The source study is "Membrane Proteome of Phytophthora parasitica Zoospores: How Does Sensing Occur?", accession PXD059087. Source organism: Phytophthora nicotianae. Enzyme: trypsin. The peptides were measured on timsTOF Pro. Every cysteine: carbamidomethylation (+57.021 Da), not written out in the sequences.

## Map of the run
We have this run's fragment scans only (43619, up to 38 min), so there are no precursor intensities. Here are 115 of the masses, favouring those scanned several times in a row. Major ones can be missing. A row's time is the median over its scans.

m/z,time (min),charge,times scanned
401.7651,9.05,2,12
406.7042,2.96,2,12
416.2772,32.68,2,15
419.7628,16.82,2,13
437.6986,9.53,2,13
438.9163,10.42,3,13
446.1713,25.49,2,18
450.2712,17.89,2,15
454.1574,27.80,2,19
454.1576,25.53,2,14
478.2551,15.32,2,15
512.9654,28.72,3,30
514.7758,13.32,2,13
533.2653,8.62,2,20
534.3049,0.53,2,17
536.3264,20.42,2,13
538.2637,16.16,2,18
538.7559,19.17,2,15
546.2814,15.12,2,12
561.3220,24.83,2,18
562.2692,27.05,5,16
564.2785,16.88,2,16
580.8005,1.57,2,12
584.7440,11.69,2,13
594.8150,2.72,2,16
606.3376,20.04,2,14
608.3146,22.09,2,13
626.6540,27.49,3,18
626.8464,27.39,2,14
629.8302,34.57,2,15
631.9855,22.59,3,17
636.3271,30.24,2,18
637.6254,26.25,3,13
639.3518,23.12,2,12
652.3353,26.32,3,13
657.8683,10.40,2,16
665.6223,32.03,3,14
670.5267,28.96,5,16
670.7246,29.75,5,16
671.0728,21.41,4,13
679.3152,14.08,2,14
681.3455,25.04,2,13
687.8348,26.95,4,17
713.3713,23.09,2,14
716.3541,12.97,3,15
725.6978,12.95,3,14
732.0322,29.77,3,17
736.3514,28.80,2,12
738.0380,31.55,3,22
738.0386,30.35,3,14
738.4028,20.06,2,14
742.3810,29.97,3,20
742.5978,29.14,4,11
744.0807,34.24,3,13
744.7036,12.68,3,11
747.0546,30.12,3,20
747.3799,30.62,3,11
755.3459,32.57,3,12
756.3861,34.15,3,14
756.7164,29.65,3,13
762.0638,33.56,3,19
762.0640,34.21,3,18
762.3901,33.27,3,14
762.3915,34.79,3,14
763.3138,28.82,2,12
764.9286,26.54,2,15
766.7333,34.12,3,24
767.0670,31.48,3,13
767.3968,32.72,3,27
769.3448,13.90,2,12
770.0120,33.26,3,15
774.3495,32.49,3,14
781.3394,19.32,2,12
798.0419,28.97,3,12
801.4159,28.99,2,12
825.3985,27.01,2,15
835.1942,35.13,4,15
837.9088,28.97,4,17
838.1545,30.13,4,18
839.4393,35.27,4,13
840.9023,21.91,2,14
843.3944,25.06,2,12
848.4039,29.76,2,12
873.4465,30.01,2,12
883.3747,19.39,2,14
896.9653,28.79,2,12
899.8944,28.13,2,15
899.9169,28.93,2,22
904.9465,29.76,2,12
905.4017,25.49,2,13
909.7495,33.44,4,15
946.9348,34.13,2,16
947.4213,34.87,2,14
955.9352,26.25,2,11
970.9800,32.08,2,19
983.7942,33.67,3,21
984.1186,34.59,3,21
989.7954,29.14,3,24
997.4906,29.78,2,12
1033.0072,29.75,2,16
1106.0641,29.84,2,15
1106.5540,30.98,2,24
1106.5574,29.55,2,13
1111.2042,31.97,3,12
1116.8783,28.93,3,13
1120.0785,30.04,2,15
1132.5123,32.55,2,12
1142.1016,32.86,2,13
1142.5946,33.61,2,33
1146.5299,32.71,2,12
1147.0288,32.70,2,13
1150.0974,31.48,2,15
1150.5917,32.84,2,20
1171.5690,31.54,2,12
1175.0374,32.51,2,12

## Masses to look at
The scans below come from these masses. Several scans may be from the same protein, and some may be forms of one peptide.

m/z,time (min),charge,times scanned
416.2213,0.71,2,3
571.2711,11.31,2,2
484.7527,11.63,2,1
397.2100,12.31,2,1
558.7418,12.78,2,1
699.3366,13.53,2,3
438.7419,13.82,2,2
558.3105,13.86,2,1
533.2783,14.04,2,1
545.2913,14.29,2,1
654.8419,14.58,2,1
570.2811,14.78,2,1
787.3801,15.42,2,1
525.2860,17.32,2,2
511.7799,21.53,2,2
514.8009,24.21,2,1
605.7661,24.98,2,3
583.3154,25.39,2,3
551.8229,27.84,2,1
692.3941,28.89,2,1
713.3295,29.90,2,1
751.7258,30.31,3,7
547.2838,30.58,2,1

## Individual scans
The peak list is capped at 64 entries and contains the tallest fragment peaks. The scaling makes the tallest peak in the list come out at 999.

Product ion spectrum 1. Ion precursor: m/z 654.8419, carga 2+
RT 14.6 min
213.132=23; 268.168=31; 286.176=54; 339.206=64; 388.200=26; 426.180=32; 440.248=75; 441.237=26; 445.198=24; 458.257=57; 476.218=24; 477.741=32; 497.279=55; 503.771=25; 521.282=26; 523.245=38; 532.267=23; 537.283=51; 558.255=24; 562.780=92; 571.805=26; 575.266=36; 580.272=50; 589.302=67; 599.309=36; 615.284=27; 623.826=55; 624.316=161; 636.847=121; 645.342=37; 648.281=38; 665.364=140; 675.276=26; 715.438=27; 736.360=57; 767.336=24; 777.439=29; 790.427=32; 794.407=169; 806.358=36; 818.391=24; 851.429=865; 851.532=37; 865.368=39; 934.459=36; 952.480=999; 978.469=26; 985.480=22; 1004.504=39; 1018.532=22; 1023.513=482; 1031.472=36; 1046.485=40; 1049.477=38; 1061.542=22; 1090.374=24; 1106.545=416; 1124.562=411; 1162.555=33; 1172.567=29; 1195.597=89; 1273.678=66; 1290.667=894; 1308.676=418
Explained peaks:
952.480,y8+
851.429,y7+
1023.513,y9+
1308.676,parent+
1106.545,y10-H2O+
1124.562,y10+
794.407,y6+
665.364,y5+
562.780,y10++
1195.597,y11+
440.248,b5-H2O+
589.302,y11-H2O++
339.206,b4-H2O+
458.257,b5+
497.279,b6-H2O+
286.176,b3+
1049.477,b10+
934.459,y8-H2O+
1031.472,b10-H2O+
268.168,b3-H2O+
Top hit: LATATGEQNYIK
ID confidence: 0.99

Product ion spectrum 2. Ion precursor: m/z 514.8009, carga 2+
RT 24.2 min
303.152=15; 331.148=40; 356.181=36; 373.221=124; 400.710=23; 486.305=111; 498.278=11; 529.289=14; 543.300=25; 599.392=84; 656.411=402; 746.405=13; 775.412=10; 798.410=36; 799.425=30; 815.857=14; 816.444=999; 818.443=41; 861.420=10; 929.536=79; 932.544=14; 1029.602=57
Explained peaks:
816.444,y7+
656.411,y6+
373.221,y3+
486.305,y4+
599.392,y5+
929.536,y8+
331.148,internal ICG
799.425,y7-NH3+
543.300,b5+
Top hit: VICGILPTR
ID confidence: 0.99

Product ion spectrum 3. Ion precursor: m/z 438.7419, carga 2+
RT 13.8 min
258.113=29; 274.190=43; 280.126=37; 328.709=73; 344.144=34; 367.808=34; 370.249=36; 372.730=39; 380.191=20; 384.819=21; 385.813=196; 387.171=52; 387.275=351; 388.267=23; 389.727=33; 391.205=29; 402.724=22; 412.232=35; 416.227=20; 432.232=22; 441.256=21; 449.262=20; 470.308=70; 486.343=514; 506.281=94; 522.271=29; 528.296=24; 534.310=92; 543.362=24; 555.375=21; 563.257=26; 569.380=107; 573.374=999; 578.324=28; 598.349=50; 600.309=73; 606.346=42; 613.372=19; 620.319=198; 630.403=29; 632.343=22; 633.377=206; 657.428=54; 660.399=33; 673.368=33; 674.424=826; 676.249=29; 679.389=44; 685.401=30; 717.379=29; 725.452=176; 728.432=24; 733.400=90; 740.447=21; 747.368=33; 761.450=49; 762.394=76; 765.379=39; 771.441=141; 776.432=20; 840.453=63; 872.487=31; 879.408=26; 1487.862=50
Explained peaks:
573.374,y5+
674.424,y6+
486.343,y4+
387.275,y3+
328.709,y6-H2O++
761.450,y7+
274.190,y2+
370.249,y3-NH3+
555.375,y5-H2O+
Top hit: DSTSVLVR
ID confidence: 0.99

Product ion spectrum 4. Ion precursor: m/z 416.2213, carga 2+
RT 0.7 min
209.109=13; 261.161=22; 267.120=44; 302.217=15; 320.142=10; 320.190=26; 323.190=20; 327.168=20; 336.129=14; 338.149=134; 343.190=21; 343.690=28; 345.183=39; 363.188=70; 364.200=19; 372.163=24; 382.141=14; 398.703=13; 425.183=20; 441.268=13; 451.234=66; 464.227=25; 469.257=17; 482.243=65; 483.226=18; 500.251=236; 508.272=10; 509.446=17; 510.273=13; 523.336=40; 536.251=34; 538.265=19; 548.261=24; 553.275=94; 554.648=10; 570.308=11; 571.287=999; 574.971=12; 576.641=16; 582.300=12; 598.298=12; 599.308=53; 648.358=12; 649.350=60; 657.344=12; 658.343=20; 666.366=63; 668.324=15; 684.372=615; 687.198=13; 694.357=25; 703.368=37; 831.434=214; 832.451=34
Explained peaks:
571.287,y5+
684.372,y6+
500.251,y4+
831.434,parent+
338.149,internal AHE
553.275,y5-H2O+
363.188,y3+
451.234,internal LAHE
482.243,y4-H2O+
666.366,y6-H2O+
345.183,y3-H2O+
261.161,b2+
425.183,internal AHES
483.226,y4-NH3+
469.257,b4+
598.298,b5+
570.308,a5+
Top hit: FLAHESK
ID confidence: 0.99

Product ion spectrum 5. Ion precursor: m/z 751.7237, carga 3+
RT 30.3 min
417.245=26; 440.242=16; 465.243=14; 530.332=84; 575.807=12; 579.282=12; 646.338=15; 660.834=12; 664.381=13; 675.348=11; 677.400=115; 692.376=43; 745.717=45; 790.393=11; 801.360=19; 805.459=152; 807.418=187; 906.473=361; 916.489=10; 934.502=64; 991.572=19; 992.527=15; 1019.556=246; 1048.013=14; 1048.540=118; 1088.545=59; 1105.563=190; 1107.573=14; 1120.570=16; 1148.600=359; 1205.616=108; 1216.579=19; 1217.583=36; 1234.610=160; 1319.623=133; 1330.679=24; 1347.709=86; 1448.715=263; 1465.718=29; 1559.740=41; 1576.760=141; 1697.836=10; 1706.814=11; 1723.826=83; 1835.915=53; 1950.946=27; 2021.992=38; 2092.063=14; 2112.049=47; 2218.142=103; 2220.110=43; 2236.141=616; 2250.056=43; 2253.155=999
Explained peaks: no assignments
Top hit: unidentified

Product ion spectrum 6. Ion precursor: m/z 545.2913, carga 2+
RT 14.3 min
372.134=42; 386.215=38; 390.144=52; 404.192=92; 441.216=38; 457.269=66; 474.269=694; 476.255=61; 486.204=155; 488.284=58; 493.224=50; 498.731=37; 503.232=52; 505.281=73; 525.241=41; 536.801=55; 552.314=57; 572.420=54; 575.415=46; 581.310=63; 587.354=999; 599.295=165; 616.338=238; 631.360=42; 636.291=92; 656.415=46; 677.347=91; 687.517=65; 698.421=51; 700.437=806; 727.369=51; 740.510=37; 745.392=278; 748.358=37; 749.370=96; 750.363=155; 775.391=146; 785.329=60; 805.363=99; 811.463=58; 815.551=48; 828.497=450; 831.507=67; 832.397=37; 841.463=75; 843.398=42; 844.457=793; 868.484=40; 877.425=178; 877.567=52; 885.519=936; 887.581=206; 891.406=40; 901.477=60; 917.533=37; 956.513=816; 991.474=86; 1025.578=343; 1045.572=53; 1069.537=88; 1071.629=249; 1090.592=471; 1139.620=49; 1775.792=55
Explained peaks:
587.354,y5+
885.519,y8+
700.437,y6+
474.269,y4+
828.497,y7+
486.204,b5-NH3+
811.463,y7-NH3+
552.314,b6-CH4SO+
390.144,b4+
503.232,b5+
372.134,b4-H2O+
868.484,y8-NH3+
Top hit: GM[+15.9949]GQILPTTR
ID confidence: 0.99

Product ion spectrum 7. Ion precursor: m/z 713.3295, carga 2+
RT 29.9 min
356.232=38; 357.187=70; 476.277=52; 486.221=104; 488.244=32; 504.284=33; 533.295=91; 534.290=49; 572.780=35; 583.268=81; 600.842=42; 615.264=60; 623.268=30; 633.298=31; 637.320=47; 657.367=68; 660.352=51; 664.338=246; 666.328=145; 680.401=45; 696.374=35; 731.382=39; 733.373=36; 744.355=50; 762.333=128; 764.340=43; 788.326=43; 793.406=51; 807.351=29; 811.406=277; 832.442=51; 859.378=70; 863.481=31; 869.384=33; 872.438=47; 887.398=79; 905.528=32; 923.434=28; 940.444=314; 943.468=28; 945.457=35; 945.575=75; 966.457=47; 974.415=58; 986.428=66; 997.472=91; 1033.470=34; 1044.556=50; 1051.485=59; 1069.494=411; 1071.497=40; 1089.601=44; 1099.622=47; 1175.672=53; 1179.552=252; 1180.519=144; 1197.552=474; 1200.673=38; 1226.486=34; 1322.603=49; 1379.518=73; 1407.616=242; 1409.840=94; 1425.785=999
Explained peaks:
1197.552,y10+
1069.494,y9+
940.444,y8+
811.406,y7+
664.338,y6+
1180.519,y10-NH3+
762.333,b6+
486.221,b4+
533.295,y5+
615.264,b5+
1051.485,y9-H2O+
476.277,y4+
Top hit: DLQEEFMGTEVK
ID confidence: 0.99

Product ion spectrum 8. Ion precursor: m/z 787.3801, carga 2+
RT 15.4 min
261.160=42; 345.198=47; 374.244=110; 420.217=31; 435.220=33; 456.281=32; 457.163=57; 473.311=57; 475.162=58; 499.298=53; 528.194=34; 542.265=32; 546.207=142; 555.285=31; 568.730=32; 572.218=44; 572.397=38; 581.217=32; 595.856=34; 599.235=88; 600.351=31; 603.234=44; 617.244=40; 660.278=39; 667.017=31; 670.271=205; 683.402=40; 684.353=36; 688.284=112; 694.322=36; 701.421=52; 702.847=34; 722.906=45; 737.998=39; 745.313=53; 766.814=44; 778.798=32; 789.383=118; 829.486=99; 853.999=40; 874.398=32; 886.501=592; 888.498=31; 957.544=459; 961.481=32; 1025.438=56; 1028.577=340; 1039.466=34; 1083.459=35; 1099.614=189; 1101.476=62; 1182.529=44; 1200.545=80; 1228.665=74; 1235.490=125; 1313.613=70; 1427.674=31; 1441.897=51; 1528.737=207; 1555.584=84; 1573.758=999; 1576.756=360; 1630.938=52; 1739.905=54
Explained peaks:
886.501,y8+
957.544,y9+
1028.577,y10+
670.271,b7-H2O+
1099.614,y11+
546.207,b5+
688.284,b7+
374.244,y3+
829.486,y7+
599.235,b6-H2O+
1200.545,b12+
1228.665,y12+
1313.613,b13+
1101.476,b11+
475.162,b4+
457.163,b4-H2O+
473.311,y4+
745.313,b8+
701.421,y6+
1182.529,b12-H2O+
261.160,y2+
617.244,b6+
683.402,y6-H2O+
1083.459,b11-H2O+
528.194,b5-H2O+
456.281,y4-NH3+
1427.674,b14+
Top hit: ESEEAAAGQEVVINK
ID confidence: 0.90

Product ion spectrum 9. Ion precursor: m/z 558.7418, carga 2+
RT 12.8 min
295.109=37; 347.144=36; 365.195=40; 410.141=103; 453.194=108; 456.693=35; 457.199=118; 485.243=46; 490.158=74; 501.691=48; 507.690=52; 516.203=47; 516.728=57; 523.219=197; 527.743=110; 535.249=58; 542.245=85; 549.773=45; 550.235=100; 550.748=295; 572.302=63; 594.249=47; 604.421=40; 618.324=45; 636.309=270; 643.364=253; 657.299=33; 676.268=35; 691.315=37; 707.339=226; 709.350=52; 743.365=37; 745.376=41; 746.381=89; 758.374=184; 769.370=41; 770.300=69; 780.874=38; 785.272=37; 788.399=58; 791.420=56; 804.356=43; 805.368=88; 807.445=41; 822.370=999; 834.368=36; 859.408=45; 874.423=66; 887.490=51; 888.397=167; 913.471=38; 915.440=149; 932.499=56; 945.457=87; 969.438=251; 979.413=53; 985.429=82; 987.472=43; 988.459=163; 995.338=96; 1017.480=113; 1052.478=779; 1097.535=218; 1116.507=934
Explained peaks:
822.370,y7+
636.309,y5+
969.438,y8+
707.339,y6+
523.219,y4+
758.374,y7-CH4SO+
410.141,b3+
550.235,parent-NH3++
572.302,y5-CH4SO+
594.249,b5+
804.356,y7-H2O+
295.109,b2+
Top hit: M[+15.9949]FDAIM[+15.9949]NDK
ID confidence: 0.99

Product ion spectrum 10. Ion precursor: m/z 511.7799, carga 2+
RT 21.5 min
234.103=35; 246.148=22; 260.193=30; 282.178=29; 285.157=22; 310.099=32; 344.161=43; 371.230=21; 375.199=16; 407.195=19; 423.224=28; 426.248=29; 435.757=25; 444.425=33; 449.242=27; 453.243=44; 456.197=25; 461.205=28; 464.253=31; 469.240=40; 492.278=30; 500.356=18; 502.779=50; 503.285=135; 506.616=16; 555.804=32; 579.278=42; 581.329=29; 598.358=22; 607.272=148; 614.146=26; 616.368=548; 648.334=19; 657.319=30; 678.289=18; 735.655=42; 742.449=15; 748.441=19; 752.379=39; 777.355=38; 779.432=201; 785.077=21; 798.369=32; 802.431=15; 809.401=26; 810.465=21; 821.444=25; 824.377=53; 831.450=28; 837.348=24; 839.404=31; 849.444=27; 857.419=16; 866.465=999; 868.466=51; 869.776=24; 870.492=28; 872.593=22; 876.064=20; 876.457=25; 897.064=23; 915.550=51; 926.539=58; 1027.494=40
Explained peaks:
866.465,y7+
616.368,y5+
779.432,y6+
503.285,y4+
502.779,parent-H2O++
849.444,y7-NH3+
876.457,b8+
598.358,y5-H2O+
371.230,y3-H2O+
407.195,b4+
Top hit: GVSYLNEIK
ID confidence: 0.99

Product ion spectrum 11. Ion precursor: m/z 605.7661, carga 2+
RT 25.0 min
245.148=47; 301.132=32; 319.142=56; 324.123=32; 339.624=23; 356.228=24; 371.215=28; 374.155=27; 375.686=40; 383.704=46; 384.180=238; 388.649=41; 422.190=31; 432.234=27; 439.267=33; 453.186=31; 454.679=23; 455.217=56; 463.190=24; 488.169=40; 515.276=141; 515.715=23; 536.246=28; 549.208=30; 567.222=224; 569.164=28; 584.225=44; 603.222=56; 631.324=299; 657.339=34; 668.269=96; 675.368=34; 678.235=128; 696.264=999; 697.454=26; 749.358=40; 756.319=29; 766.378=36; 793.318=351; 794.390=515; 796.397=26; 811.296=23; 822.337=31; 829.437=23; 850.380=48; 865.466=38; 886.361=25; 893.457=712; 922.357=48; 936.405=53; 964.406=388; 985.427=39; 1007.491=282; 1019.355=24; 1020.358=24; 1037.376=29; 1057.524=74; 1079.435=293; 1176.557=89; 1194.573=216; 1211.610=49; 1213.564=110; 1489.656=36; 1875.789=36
Explained peaks: no assignments
Top hit: unknown

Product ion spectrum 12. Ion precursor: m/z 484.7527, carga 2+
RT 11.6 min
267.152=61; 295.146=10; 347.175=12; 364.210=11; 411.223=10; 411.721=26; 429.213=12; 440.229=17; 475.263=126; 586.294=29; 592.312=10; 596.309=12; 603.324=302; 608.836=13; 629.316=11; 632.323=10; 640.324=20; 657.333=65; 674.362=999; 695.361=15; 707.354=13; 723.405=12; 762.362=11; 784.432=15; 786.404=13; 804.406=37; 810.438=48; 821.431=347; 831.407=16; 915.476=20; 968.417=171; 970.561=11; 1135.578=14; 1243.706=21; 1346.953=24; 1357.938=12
Explained peaks:
674.362,y6+
821.431,y7+
603.324,y5+
475.263,y4+
657.333,y6-NH3+
267.152,a2+
804.406,y7-NH3+
586.294,y5-NH3+
347.175,internal FAQ
429.213,internal QQAT
411.223,y7++
295.146,b2+
Top hit: FFAQQATR
ID confidence: 0.99

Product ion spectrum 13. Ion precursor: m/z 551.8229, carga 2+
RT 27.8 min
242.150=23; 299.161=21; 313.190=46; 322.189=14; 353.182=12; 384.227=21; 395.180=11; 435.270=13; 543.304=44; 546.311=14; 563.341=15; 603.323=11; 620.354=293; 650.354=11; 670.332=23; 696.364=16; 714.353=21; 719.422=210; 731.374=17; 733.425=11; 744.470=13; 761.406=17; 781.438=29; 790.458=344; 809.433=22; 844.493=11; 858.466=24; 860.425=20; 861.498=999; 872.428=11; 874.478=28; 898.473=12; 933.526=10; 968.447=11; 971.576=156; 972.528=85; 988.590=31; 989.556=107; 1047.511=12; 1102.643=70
Explained peaks:
861.498,y8+
790.458,y7+
620.354,y5+
719.422,y6+
989.556,y9+
972.528,y9-NH3+
1102.643,parent+
313.190,b3+
543.304,parent-NH3++
242.150,b2+
384.227,b4+
563.341,y4+
546.311,y4-NH3+
322.189,y2+
435.270,y3+
603.323,y5-NH3+
650.354,b7-H2O+
Top hit: IQAAVGQLFR
ID confidence: 0.99

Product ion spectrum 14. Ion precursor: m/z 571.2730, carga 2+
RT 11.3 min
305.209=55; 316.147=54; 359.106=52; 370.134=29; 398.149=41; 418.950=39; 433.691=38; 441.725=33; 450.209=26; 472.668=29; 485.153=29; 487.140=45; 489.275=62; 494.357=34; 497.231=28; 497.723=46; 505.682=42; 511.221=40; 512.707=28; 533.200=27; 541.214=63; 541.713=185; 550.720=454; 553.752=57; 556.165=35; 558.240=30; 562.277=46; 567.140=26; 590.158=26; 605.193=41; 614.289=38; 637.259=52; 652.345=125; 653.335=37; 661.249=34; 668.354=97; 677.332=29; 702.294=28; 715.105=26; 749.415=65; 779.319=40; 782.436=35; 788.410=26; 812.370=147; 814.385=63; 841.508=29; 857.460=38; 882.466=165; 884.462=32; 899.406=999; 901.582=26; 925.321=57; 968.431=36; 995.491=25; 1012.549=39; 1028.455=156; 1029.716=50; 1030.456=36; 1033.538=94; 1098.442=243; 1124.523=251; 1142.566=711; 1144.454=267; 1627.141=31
Explained peaks:
899.406,y7+
1028.455,y8+
812.370,y6+
652.345,y5+
489.275,y4+
450.209,y7++
Top hit: LESCYTNVR
ID confidence: 0.85

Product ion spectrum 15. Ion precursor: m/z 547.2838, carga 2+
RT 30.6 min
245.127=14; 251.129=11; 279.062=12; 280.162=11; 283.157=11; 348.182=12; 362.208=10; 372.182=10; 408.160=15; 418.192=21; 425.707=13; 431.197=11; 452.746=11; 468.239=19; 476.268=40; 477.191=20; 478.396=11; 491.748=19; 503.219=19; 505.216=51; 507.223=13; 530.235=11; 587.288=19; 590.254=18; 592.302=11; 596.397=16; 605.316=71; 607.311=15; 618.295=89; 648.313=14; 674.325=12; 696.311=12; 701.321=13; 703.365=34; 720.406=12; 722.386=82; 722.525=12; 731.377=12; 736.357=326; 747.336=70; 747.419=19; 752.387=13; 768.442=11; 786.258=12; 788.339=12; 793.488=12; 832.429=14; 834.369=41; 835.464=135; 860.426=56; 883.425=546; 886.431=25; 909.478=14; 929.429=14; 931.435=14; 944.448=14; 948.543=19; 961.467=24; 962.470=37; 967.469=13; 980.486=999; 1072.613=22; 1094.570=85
Explained peaks:
980.486,y8+
883.425,y7+
736.357,y6+
618.295,b5+
605.316,y5+
747.336,internal PFMELE
860.426,b7+
505.216,internal PFME
476.268,y4+
962.470,y8-H2O+
503.219,internal MELE
408.160,internal FME
245.127,internal PF
832.429,a7+
731.377,b6+
Top hit: LPFMELESK
ID confidence: 0.99

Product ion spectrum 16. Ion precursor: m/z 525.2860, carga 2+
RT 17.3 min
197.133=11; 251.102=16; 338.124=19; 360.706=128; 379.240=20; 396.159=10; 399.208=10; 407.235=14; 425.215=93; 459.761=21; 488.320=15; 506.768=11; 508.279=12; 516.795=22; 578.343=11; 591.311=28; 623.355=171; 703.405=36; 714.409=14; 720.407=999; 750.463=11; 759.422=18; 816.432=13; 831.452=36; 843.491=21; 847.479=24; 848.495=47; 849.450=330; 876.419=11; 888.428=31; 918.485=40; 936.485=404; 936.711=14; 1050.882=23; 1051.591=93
Explained peaks:
720.407,y6+
936.485,y8+
849.450,y7+
623.355,y5+
360.706,y6++
425.215,y3+
918.485,y8-H2O+
831.452,y7-H2O+
251.102,internal SY
508.279,b5-H2O+
Top hit: ISEPVVSYR
ID confidence: 0.99

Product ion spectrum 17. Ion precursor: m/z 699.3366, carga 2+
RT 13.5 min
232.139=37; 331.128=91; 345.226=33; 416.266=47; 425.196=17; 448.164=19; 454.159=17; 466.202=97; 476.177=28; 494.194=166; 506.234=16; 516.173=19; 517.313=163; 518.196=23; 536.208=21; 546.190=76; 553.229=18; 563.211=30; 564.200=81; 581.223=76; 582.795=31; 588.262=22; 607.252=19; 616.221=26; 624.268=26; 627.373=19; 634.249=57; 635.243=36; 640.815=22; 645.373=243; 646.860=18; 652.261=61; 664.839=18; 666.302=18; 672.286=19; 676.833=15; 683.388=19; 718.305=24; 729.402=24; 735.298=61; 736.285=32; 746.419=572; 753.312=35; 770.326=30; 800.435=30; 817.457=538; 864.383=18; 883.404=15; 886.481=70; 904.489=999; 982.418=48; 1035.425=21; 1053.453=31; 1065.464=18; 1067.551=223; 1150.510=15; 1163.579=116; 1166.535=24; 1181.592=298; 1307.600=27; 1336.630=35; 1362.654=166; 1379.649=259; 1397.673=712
Explained peaks: no assignments
Top hit: none found

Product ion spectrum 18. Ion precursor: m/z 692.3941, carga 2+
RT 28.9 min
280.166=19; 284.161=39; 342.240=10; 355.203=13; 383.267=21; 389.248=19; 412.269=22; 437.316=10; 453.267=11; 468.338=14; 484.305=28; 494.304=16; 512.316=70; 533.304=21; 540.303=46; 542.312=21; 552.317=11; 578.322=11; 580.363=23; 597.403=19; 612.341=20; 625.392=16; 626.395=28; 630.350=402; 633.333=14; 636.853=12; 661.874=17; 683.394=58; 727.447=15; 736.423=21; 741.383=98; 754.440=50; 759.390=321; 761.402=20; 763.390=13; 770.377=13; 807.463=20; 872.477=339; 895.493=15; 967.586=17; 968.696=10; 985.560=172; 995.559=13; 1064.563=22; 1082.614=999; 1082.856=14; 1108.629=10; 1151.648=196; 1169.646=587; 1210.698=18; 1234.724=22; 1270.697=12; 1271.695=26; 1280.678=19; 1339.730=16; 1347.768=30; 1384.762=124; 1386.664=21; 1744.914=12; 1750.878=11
Explained peaks:
1082.614,y10+
1169.646,y11+
630.350,y6+
872.477,y8+
759.390,y7+
1151.648,y11-H2O+
985.560,y9+
741.383,y7-H2O+
512.316,b5+
683.394,parent-H2O++
754.440,b7+
284.161,b3-H2O+
736.423,b7-H2O+
533.304,y10-NH3++
612.341,y6-H2O+
597.403,a6+
494.304,b5-H2O+
625.392,b6+
1270.697,y12+
1108.629,b11+
Top hit: LTSPLLEPGSIEK
ID confidence: 0.99

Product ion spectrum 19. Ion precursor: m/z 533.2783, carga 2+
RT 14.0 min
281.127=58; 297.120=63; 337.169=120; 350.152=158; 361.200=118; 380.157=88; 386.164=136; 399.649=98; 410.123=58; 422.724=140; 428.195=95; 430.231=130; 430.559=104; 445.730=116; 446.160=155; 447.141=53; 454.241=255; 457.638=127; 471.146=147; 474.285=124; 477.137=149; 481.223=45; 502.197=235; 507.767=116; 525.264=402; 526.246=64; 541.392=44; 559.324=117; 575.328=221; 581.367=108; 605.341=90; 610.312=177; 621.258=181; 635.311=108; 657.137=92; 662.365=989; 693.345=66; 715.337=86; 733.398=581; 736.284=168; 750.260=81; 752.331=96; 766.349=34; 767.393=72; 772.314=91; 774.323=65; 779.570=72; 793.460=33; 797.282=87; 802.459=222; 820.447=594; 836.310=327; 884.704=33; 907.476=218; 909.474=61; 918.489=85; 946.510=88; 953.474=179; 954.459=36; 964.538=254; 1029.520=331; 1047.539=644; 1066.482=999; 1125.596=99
Explained peaks:
662.365,y5+
820.447,y7+
733.398,y6+
454.241,y8++
575.328,y4+
907.476,y8+
386.164,b5-H2O+
474.285,y3+
361.200,y2+
445.730,y8-NH3++
Top hit: TGSSASTIWR
ID confidence: 0.90

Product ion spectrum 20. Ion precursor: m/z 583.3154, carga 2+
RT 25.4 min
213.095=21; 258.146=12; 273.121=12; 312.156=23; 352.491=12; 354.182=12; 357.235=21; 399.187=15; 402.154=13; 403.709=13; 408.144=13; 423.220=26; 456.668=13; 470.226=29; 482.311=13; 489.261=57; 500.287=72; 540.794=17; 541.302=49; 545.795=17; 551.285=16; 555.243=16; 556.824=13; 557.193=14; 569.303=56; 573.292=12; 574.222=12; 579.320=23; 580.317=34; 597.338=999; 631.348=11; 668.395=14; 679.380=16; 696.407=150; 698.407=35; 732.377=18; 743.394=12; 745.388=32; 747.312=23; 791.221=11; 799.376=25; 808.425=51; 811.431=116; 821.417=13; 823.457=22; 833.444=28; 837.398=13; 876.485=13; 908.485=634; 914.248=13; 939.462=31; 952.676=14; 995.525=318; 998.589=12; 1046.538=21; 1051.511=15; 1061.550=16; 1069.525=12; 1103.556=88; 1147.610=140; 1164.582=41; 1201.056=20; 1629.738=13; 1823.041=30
Explained peaks:
597.338,y5+
908.485,y8+
995.525,y9+
696.407,y6+
811.431,y7+
500.287,y4+
489.261,y9-H2O++
569.303,b6+
541.302,a6+
580.317,y5-NH3+
745.388,b8-H2O+
470.226,b5+
579.320,y5-H2O+
312.156,internal PDV
545.795,y10-H2O++
679.380,y6-NH3+
551.285,b6-H2O+
399.187,internal SPDV
876.485,b9+
273.121,y2-NH3+
258.146,b3+
Top hit: GLSPDVPPLDR
ID confidence: 0.99

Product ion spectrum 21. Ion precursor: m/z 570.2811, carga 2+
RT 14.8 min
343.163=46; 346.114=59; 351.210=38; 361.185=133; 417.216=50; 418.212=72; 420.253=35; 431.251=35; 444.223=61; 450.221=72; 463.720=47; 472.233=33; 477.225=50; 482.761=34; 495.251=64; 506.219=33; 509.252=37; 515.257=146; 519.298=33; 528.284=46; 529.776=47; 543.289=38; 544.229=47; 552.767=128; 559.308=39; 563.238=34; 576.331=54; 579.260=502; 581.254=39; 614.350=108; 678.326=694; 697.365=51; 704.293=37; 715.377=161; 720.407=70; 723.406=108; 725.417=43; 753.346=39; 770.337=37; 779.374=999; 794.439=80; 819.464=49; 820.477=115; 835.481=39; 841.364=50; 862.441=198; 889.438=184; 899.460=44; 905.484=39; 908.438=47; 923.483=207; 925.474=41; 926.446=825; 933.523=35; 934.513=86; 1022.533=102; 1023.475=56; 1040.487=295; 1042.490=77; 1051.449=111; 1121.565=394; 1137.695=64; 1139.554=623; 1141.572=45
Explained peaks:
779.374,y6+
926.446,y7+
678.326,y5+
1139.554,parent+
579.260,y4+
1040.487,y8+
862.441,y7-CH4SO+
715.377,y6-CH4SO+
515.257,y4-CH4SO+
361.185,b3+
450.221,y3+
444.223,b4-H2O+
1023.475,y8-NH3+
908.438,y7-H2O+
463.720,y7++
543.289,b5-H2O+
Top hit: VNFTVEQM[+15.9949]R
ID confidence: 0.99

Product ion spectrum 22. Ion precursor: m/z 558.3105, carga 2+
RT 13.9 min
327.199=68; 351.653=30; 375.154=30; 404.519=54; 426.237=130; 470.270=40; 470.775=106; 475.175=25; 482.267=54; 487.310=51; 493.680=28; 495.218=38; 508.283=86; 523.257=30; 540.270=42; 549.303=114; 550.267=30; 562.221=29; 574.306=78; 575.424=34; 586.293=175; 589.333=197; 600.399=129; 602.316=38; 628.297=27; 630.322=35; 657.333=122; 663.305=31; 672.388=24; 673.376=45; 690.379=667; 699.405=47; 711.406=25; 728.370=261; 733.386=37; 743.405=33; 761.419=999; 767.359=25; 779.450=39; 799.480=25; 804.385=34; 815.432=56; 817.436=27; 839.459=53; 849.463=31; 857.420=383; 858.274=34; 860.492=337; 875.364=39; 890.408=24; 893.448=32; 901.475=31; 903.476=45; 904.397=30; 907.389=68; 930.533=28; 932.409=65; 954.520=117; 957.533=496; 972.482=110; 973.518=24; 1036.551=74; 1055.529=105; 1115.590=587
Explained peaks:
761.419,y7+
690.379,y6+
957.533,y9+
860.492,y8+
589.333,y5+
426.237,b5+
549.303,parent-H2O++
470.270,y9-H2O++
743.405,y7-H2O+
Top hit: TGPVATAETIR
ID confidence: 0.99
Another precursor seems to contribute: IFEAAPQDAR (2+, m/z 559.29): y5+ 586.293, y6+ 657.333, y7+ 728.370, y8+ 857.420

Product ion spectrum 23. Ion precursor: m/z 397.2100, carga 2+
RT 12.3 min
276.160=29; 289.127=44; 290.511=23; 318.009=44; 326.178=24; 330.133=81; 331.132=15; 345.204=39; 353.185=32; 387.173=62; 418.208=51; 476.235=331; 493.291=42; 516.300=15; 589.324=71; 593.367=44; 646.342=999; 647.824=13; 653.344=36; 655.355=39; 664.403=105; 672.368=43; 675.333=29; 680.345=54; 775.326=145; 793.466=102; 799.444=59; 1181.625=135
Explained peaks:
646.342,y6+
476.235,y4+
589.324,y5+
276.160,y2+
Top hit: FGIAEEK
ID confidence: 0.75

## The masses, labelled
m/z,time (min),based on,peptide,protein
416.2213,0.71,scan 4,FLAHESK,Temptin (W2P0R5)
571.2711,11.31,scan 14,LESCYTNVR,Coronin (W2HPQ5)
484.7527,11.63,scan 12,FFAQQATR,isoleucine--tRNA ligase (W2N3S2)
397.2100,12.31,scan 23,FGIAEEK (uncertain),"Translation elongation factor aEF-2 (W2JA82), if the peptide is right"
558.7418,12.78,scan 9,M[+15.9949]FDAIM[+15.9949]NDK,Translation elongation factor aEF-2 (W2JA82)
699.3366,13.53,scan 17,unlabelled,-
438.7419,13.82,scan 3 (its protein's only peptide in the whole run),DSTSVLVR,Uncharacterized protein (A0A0W8BWL3) (rests on one peptide)
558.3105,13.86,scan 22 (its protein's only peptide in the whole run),TGPVATAETIR,Uncharacterized protein (W2P2U8) (rests on one peptide)
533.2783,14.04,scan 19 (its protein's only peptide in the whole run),TGSSASTIWR,PH domain-containing protein (A0A0W8DR56) (rests on one peptide)
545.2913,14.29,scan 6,GM[+15.9949]GQILPTTR,Translation elongation factor aEF-2 (W2JA82)
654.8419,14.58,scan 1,LATATGEQNYIK,Coronin (W2HPQ5)
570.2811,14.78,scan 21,VNFTVEQM[+15.9949]R,Translation elongation factor aEF-2 (W2JA82)
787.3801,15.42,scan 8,ESEEAAAGQEVVINK,Translation elongation factor aEF-2 (W2JA82)
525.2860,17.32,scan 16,ISEPVVSYR,Translation elongation factor aEF-2 (W2JA82)
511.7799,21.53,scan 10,GVSYLNEIK,Translation elongation factor aEF-2 (W2JA82)
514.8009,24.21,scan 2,VICGILPTR,Temptin (W2P0R5)
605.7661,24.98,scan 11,unlabelled,-
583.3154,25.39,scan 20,GLSPDVPPLDR,Translation elongation factor aEF-2 (W2JA82)
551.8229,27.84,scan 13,IQAAVGQLFR,aspartate--tRNA ligase (A0A0W8CID8)
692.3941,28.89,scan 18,LTSPLLEPGSIEK,Proteasome subunit alpha type (W2G0V2)
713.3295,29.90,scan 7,DLQEEFMGTEVK,Translation elongation factor aEF-2 (W2JA82)
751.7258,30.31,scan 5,unlabelled,-
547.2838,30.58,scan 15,LPFMELESK,Uncharacterized protein (W2JCW2)

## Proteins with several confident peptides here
- Scans 1 and 14: 2 peptides of Coronin (L914_00834, W2HPQ5). These scans cover residues 62-82 of its 507 residues.
- Scans 2 and 4: 2 peptides of Temptin (AM587_10005730, W2P0R5). These scans cover residues 20-26 and 42-50 of its 75 residues.
- Scans 6, 7, 8, 9, 10, 16, 20 and 21: 8 peptides of Translation elongation factor aEF-2 (L914_06126, W2JA82). These scans cover residues 2-10, 97-111, 298-306, 558-578, 668-676, 717-726 and 843-853 of its 858 residues. Scan 23 may belong here too.